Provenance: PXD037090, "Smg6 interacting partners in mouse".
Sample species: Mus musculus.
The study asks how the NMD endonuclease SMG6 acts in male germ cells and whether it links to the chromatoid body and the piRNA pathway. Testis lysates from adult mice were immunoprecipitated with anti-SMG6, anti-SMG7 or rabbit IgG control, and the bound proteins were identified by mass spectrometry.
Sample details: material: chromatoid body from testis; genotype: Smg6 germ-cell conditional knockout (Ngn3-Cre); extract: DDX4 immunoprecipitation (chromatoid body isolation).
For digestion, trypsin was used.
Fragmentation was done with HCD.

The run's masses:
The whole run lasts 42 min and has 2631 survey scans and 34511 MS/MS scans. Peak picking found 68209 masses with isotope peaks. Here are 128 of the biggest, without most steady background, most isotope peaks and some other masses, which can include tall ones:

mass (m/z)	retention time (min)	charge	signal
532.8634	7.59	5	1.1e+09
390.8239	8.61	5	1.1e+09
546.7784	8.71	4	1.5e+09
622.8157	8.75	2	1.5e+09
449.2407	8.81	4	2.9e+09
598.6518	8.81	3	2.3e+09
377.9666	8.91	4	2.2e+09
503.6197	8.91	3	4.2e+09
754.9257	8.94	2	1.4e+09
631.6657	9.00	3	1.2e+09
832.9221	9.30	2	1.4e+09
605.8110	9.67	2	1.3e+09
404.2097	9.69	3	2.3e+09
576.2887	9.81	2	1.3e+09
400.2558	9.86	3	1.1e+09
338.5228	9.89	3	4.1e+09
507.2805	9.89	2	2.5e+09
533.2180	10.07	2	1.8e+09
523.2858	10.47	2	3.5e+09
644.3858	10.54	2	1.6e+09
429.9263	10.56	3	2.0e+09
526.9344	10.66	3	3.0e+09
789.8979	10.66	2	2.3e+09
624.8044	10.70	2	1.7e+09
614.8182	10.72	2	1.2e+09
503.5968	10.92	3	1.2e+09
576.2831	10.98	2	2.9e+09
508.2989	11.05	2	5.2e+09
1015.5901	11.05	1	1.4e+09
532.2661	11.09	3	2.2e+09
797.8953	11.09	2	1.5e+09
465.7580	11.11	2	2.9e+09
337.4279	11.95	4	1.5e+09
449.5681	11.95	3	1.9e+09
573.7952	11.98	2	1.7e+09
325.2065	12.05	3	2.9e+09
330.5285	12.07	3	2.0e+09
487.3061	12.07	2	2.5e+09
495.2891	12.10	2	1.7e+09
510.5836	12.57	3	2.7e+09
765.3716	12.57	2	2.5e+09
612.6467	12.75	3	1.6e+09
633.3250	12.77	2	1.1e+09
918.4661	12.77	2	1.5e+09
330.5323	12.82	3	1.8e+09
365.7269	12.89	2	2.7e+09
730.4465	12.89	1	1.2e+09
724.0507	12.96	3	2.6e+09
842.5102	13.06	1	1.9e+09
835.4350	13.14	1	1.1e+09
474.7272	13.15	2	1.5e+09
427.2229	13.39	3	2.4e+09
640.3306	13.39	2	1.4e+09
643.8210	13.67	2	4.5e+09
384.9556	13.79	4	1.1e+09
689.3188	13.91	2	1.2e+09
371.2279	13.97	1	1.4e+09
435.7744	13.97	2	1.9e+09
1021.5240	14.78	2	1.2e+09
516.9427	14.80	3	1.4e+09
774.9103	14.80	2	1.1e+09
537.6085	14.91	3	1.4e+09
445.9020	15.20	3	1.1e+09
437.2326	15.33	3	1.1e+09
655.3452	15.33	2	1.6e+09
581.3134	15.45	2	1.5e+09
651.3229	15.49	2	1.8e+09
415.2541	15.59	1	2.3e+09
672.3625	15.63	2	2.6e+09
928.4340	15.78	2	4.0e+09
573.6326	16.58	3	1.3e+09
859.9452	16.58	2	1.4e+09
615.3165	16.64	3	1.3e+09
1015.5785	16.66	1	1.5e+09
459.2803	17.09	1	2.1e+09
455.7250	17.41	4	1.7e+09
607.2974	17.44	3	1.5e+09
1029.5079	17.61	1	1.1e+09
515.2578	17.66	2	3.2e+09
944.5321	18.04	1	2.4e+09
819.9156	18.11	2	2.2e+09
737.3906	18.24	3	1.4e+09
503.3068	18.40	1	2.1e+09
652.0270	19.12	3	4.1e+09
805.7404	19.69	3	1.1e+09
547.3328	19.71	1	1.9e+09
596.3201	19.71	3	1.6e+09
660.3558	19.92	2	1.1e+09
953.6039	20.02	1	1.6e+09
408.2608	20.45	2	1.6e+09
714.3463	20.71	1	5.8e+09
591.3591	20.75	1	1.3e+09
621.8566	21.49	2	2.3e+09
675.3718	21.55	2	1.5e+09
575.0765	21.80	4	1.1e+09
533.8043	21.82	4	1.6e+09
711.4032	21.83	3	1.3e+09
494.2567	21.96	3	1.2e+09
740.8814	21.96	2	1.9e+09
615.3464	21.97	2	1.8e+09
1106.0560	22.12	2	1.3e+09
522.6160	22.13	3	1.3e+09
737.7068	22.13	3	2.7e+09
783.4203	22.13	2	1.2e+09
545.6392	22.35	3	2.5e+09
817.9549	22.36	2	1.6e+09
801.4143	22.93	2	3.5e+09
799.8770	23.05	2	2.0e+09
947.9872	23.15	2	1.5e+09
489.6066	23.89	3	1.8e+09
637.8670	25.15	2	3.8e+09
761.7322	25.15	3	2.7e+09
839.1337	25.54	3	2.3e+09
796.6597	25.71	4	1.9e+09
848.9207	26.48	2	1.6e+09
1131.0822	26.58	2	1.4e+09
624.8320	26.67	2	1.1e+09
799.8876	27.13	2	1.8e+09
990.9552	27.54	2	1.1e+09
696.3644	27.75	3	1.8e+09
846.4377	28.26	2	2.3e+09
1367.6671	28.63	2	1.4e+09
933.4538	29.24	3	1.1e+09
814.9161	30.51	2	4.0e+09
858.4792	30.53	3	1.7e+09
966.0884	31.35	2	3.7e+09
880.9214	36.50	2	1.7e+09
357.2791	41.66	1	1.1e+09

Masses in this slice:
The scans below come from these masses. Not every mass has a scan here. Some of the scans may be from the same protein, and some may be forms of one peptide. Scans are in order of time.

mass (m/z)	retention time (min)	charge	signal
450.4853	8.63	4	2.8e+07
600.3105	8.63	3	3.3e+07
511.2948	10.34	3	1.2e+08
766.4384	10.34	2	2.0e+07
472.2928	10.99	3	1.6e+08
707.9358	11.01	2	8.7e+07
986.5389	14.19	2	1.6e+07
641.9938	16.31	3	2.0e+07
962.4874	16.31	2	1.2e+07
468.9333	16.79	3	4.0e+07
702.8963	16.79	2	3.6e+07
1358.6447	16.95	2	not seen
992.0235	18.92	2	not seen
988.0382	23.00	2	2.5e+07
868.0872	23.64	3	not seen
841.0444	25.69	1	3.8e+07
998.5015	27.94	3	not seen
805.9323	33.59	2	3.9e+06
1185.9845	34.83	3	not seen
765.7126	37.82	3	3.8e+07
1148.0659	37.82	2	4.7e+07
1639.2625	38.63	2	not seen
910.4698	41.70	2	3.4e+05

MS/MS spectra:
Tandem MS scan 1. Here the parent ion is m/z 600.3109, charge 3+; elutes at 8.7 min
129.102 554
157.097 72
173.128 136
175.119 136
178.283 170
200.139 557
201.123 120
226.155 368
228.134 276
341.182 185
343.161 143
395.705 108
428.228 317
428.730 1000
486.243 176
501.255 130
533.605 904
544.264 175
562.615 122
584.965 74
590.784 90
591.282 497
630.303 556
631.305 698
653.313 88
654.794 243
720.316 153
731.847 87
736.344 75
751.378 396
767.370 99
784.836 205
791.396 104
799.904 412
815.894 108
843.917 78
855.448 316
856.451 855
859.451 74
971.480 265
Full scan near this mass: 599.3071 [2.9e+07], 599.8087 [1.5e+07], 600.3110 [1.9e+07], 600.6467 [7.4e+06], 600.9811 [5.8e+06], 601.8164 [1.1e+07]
Peptide call: ISPPVKEEEAKGDNTGK
ID confidence: 0.90
Peak labels:
395.705  y8^2
653.313  y12^2
751.378  y14^2
501.255  y14^3
799.904  y15^2
533.605  y15^3
562.615  y16^3
201.123  b2
129.102  y1-H2O
791.396  y15-NH3^2
173.128  a2

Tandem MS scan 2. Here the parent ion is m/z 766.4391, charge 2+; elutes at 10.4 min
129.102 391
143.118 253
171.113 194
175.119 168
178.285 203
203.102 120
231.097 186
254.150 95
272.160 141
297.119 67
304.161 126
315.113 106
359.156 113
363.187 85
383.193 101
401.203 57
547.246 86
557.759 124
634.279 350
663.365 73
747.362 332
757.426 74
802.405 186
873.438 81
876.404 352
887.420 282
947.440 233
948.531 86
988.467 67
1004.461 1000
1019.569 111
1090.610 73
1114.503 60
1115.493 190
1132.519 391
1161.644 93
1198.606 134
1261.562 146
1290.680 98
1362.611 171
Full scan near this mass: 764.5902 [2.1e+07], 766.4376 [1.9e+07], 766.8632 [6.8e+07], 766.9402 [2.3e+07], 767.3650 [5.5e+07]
Peptide call: KLEAAATALATKSEK
ID confidence: 0.90
Peak labels:
363.187  y3
663.365  y6
948.531  y9
1019.569  y10
1090.610  y11
1161.644  y12
1290.680  y13
129.102  y1-H2O
757.426  p-H2O^2
Probably co-isolated: AVTEQGAELSNEER [z=2] - b2 171.113, y1 175.119, b3 272.160, y2 304.161, b4 401.203, y4 547.246, y5 634.279, y6 747.362, y7 876.404, y8 947.440, y9 1004.461, y10 1132.519, y11 1261.562, y12 1362.611

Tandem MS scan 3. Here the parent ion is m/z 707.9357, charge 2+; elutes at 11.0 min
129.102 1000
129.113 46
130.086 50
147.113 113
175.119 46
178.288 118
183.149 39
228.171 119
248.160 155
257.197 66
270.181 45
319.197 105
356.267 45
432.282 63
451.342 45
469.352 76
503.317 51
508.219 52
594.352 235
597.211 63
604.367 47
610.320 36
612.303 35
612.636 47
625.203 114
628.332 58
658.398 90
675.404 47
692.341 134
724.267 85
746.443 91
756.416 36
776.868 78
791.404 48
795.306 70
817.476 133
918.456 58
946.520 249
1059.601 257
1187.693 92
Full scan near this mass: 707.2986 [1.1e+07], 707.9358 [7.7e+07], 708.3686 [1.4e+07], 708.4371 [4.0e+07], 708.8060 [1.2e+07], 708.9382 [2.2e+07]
Peptide call: VKKLEAAATALATK
ID confidence: 0.99
Peak labels:
147.113  y1
248.160  y2
319.197  y3
432.282  y4
503.317  y5
604.367  y6
675.404  y7
746.443  y8
817.476  y9
946.520  y10
1059.601  y11
1187.693  y12
594.352  y12^2
658.398  y13^2
228.171  b2
356.267  b3
469.352  b4
129.102  y1-H2O
130.086  y1-NH3
451.342  b4-H2O
257.197  KK internal

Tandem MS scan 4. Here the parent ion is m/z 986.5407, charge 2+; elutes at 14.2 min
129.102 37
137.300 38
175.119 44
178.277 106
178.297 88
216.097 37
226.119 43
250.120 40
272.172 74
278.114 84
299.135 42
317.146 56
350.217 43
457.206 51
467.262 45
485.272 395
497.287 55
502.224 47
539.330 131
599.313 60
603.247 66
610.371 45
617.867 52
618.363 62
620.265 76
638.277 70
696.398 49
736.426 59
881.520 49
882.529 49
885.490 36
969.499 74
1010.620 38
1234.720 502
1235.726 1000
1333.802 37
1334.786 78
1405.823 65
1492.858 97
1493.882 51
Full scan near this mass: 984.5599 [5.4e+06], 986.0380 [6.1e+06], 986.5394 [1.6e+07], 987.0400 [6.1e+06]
Peptide call: TTNYSAVPQKQTLPVAPR with an M+1 precursor
ID confidence: 0.80
Lower-ranked matches: TTNYSAVPQ(deam)KQTLPVAPR, probability 0.10
The 1 Da shift has two readings: isotope or deamidation.
Peak labels (first sequence):
175.119  y1
272.172  y2
539.330  y5
881.520  y8
1234.720  y11
617.867  y11^2
1333.802  y12
317.146  b3
638.277  b6
299.135  b3-H2O
620.265  b6-H2O
618.363  y11^2 M+1
882.529  y8 M+1
1235.726  y11 M+1

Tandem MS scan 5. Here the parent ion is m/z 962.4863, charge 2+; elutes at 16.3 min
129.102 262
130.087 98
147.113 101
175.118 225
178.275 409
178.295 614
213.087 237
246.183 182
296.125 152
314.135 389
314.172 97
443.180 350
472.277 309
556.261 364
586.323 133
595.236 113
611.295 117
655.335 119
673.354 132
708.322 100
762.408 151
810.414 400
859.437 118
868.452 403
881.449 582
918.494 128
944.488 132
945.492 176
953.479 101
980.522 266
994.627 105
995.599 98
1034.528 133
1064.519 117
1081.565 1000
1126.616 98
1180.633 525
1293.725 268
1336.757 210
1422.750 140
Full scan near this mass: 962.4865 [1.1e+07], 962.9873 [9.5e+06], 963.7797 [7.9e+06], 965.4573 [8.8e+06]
Peptide call: STPDTELVTVAHSNPEVK
ID confidence: 0.99
Peak labels:
147.113  y1
246.183  y2
472.277  y4
586.323  y5
673.354  y6
810.414  y7
881.449  y8
980.522  y9
1081.565  y10
1180.633  y11
1293.725  y12
1422.750  y13
762.408  y14^2
868.452  y16^2
129.102  y1-H2O
130.087  y1-NH3
655.335  y6-H2O
859.437  y16-H2O^2
953.479  p-H2O^2
213.087  PD internal
296.125  TPD-H2O internal
314.135  TPD internal
443.180  PDTE internal
556.261  PDTEL internal

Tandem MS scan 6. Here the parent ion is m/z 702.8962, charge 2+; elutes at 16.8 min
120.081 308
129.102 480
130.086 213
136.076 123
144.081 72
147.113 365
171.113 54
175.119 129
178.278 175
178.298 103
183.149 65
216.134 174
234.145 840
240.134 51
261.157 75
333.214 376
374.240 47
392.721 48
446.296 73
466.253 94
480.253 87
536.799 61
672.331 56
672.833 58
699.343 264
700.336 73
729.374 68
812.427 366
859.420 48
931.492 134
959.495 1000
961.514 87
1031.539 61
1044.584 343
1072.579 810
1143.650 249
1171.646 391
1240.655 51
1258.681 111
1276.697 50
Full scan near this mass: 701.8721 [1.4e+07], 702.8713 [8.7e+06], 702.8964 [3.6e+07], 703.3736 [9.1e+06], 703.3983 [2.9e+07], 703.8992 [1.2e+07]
Peptide call: AVQREDLFIVSK
ID confidence: 0.99
Peak labels:
147.113  y1
234.145  y2
333.214  y3
446.296  y4
171.113  b2
699.343  b6
812.427  b7
959.495  b8
480.253  b8^2
1072.579  b9
1171.646  b10
1258.681  b11
129.102  y1-H2O
130.086  y1-NH3
216.134  y2-H2O
1044.584  a9
1143.650  a10
261.157  LF internal
120.081  Imm-F

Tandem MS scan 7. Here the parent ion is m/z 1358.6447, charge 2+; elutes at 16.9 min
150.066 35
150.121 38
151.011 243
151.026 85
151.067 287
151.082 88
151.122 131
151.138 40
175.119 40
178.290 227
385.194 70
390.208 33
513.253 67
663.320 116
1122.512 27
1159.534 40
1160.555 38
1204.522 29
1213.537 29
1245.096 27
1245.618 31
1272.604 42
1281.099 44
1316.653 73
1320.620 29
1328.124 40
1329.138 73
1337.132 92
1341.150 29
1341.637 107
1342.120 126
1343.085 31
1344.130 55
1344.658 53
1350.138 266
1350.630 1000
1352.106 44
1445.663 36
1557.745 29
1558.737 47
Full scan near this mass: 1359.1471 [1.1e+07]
Peptide call: NNRQPYAVSELAGHQTSAESWGTGR
ID confidence: 0.90
Peak labels:
175.119  y1
390.208  y4
663.320  y6
1557.745  y15
385.194  b3
513.253  b4
1159.534  b10
1350.138  p-NH3^2
1558.737  y15 M+1

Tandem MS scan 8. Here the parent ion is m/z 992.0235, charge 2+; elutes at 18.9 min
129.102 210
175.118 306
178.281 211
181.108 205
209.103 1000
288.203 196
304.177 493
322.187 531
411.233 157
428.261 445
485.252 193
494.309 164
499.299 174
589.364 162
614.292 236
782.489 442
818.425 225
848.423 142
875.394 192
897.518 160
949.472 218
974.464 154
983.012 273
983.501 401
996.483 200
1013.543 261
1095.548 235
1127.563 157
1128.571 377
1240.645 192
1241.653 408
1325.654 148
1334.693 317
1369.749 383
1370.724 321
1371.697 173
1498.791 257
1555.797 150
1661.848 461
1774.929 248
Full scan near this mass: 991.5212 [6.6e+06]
Peptide call: HAIYEKLDDDGLIAPGVR with an M+1 precursor
ID confidence: 0.90
Peak labels:
175.118  y1
428.261  y4
499.299  y5
782.489  y8
897.518  y9
1127.563  y11
1240.645  y12
209.103  b2
322.187  b3
485.252  b4
614.292  b5
411.233  y4-NH3
304.177  b3-H2O
181.108  a2
983.012  p-NH3^2
1128.571  y11 M+1
1241.653  y12 M+1

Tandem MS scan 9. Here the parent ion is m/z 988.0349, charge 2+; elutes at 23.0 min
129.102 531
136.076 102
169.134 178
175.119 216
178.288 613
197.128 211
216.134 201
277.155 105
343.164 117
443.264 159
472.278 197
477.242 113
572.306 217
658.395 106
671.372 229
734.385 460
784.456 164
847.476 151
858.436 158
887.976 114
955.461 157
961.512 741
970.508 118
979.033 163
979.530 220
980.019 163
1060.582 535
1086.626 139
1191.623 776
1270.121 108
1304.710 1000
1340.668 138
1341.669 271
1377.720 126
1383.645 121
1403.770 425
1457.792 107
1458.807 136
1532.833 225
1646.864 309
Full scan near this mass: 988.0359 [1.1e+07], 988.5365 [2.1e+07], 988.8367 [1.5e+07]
Peptide call: LSKNEVLMVNIGSLSTGGR
ID confidence: 0.99
Peak labels:
175.119  y1
477.242  y5
734.385  y8
847.476  y9
961.512  y10
1060.582  y11
1191.623  y12
1304.710  y13
1403.770  y14
1532.833  y15
1646.864  y16
887.976  y17^2
443.264  b4
572.306  b5
671.372  b6
784.456  b7
979.033  p-H2O^2
979.530  p-NH3^2
216.134  SK internal
343.164  NEV internal

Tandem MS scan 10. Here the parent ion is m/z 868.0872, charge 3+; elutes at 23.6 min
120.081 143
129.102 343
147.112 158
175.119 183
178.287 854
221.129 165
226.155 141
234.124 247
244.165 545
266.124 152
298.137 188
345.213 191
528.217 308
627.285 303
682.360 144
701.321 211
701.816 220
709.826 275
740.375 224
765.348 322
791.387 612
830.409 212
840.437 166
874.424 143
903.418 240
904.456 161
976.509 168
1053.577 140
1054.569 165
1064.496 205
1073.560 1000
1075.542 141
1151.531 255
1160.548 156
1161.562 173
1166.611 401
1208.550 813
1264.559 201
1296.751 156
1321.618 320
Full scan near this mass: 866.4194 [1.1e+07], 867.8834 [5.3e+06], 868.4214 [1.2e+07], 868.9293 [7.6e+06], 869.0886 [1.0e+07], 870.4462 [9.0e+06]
Peptide call: NFEHVLYTMEHQPVVSC(cam)SVTPK
ID confidence: 0.99
Peak labels:
147.112  y1
244.165  y2
345.213  y3
976.509  y9
1073.560  y10
528.217  b4
627.285  b5
740.375  b6
1264.559  b10
701.321  b11^2
765.348  b12^2
129.102  y1-H2O
226.155  y2-H2O
234.124  a2
266.124  HQ internal
120.081  Imm-F
701.816  b11^2 M+1
Probably co-isolated: LDSVLGSC(cam)LPC(cam)PYVR [z=2] - y1 175.119, y6 791.387, y8 1064.496, y9 1151.531, y10 1208.550

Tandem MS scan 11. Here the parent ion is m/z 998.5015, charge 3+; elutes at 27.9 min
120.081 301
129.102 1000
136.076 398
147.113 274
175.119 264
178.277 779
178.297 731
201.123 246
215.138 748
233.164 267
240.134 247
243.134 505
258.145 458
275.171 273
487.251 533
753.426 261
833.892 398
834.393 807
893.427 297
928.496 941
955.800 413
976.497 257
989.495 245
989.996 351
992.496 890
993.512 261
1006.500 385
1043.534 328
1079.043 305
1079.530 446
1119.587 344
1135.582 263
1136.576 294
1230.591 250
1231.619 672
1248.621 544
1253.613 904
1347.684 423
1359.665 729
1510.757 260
Peptide call: LFESMLSEC(cam)RDALQAVREELKPDQK with an M+1 precursor
ID confidence: 0.60
Lower-ranked matches: other, probability 0.40
Peak labels:
147.113  y1
275.171  y2
487.251  y4
1136.576  y19^2
1253.613  b21^2
1359.665  b23^2
129.102  y1-H2O
258.145  y2-NH3
233.164  a2
992.496  p-NH3^3
120.081  Imm-F

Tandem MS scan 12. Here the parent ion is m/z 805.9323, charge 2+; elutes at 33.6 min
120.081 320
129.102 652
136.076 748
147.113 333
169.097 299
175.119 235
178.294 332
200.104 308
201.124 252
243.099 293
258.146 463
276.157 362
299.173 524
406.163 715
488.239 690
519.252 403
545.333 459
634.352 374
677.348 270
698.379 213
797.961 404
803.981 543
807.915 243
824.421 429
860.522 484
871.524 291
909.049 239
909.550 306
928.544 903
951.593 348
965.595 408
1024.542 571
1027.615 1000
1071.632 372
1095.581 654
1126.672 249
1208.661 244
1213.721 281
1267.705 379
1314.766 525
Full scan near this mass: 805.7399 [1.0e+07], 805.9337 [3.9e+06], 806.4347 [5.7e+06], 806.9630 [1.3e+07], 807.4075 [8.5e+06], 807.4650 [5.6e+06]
Peptide call: VGSTPWNYLLGLYK
ID confidence: 0.60
Lower-ranked matches: KVNREM(ox)TLFLSEK, probability 0.15; other, probability 0.25
More than one peptide fits the precursor and some of the fragments.
Peak labels (first sequence):
147.113  y1
129.102  a2
136.076  Imm-Y

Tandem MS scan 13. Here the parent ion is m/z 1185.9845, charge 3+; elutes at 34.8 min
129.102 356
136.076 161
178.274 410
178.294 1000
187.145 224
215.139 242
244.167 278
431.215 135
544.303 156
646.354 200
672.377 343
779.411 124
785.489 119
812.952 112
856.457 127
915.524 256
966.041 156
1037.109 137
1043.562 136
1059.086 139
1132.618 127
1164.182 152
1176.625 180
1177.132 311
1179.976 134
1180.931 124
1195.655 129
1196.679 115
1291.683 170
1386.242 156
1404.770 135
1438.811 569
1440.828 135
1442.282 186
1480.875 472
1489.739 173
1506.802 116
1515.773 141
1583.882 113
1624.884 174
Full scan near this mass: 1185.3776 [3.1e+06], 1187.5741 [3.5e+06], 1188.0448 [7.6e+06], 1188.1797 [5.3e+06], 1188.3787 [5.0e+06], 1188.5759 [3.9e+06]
Peptide call: TLTDLKLDYLDLYLIHWPQGLQPGKELFPK with an M+1 precursor
ID confidence: 0.90
Peak labels:
244.167  y2
915.524  y8
1438.811  y13
1624.884  y14
812.952  y14^2
1132.618  y19^2
1442.282  y24^2
215.139  b2
431.215  b4
544.303  b5
785.489  b7
1291.683  b11
646.354  b11^2
1404.770  b12
966.041  b16^2
1059.086  b17^2
129.102  y1-H2O
1196.679  y11-NH3
187.145  a2
1179.976  p-NH3^3
672.377  PGKELF internal
136.076  Imm-Y

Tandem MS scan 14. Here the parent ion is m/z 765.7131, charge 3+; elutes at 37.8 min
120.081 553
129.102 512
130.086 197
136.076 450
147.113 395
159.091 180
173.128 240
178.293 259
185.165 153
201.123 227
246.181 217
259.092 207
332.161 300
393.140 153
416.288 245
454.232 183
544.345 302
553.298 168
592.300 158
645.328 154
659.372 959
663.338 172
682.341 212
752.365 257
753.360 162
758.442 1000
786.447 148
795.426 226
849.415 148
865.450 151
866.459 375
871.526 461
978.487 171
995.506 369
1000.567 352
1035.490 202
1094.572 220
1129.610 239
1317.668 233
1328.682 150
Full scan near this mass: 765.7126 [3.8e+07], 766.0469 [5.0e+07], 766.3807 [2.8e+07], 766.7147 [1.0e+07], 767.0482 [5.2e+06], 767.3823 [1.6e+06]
Peptide call: TTFLEAWEGMEELVDQGLVK
ID confidence: 0.99
Peak labels:
147.113  y1
246.181  y2
416.288  y4
544.345  y5
659.372  y6
758.442  y7
871.526  y8
1000.567  y9
1129.610  y10
1317.668  y12
592.300  b5
663.338  b6
849.415  b7
129.102  y1-H2O
130.086  y1-NH3
332.161  b3-H2O
645.328  b6-H2O
259.092  EE internal
120.081  Imm-F
159.091  Imm-W

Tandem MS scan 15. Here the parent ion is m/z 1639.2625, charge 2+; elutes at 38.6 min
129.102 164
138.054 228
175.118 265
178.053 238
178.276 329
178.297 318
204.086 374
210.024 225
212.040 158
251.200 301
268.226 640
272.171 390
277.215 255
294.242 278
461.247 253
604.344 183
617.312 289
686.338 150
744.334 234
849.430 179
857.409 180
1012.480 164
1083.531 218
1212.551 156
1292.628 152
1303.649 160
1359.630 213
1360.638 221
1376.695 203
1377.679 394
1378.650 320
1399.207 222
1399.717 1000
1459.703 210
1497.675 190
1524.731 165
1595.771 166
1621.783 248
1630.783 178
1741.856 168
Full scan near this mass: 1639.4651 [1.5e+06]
Peptide call: N(deam)GQVC(cam)LALYGDGAANQGQVFEAYNMSALWK with an M+1 precursor
ID confidence: 0.80
Lower-ranked matches: NGQ(deam)VC(cam)LALYGDGAANQGQVFEAYNMSALWK with an M+1 precursor, probability 0.05
Peak labels (first sequence):
604.344  y5
849.430  y7
1012.480  y8
1083.531  y9
1212.551  y10
1359.630  y11
744.334  b7
857.409  b8
129.102  y1-H2O
1360.638  y11 M+1

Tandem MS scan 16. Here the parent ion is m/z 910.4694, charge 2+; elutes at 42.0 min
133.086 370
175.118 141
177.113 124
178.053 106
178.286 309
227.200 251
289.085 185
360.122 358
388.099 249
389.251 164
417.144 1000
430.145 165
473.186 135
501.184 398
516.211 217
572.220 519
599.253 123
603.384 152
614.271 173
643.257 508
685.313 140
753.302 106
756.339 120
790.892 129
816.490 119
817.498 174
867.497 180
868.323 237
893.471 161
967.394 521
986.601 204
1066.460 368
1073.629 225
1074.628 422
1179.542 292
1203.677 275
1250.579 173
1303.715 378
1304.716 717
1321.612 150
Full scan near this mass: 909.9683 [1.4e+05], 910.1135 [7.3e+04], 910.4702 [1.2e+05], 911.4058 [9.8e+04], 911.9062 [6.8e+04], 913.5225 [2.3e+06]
Peptide call: no peptide assigned

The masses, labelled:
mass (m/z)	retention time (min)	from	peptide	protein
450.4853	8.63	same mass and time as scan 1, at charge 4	ISPPVKEEEAKGDNTGK	Zc3h14
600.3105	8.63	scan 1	ISPPVKEEEAKGDNTGK	Zc3h14
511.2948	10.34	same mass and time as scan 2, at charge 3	KLEAAATALATKSEK	Rpl4
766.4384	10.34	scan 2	KLEAAATALATKSEK	Rpl4
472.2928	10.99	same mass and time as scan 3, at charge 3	VKKLEAAATALATK	Rpl4
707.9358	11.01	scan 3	VKKLEAAATALATK	Rpl4
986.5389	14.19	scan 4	TTNYSAVPQKQTLPVAPR with an M+1 precursor (uncertain)	Zc3h14
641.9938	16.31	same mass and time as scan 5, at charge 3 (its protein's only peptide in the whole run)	STPDTELVTVAHSNPEVK	Cdk12 (rests on one peptide)
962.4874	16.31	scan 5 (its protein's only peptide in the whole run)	STPDTELVTVAHSNPEVK	Cdk12 (rests on one peptide)
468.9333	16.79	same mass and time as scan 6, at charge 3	AVQREDLFIVSK	Akr1b8
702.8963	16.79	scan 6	AVQREDLFIVSK	Akr1b8
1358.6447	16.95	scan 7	NNRQPYAVSELAGHQTSAESWGTGR	Rpl4
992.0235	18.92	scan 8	HAIYEKLDDDGLIAPGVR with an M+1 precursor	Polr2b
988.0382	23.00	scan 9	LSKNEVLMVNIGSLSTGGR	Eif2s3y (or a close relative)
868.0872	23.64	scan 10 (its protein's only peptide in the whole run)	NFEHVLYTMEHQPVVSC(cam)SVTPK	Adam1a (or a close relative) (rests on one peptide)
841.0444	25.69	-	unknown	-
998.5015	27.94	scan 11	LFESMLSEC(cam)RDALQAVREELKPDQK with an M+1 precursor (uncertain)	Srp68, if the peptide is right
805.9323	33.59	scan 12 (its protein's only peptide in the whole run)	VGSTPWNYLLGLYK (uncertain)	Ggnbp1, if the peptide is right (rests on one peptide)
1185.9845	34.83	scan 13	TLTDLKLDYLDLYLIHWPQGLQPGKELFPK with an M+1 precursor	Akr1b8
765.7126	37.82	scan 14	TTFLEAWEGMEELVDQGLVK	Akr1b8
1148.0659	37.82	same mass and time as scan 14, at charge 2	TTFLEAWEGMEELVDQGLVK	Akr1b8
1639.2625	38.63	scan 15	N(deam)GQVC(cam)LALYGDGAANQGQVFEAYNMSALWK with an M+1 precursor (uncertain)	Pdha2
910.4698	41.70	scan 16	unknown	-

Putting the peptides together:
- Scans 1 and 4: 2 peptides of Zinc finger CCCH domain-containing protein 14 (Zc3h14, Q8BJ05). These scans cover residues 369-386 and 408-424 of its 735 residues.
- Scans 2, 3 and 7: 3 peptides of Large ribosomal subunit protein uL4 (Rpl4, Q9D8E6). These scans cover residues 47-71 and 351-367 of its 419 residues.
- Scans 6, 13 and 14: 3 peptides of Aldose reductase-related protein 2 (Akr1b8, P45377). These scans cover residues 67-78, 96-125 and 136-155 of its 316 residues.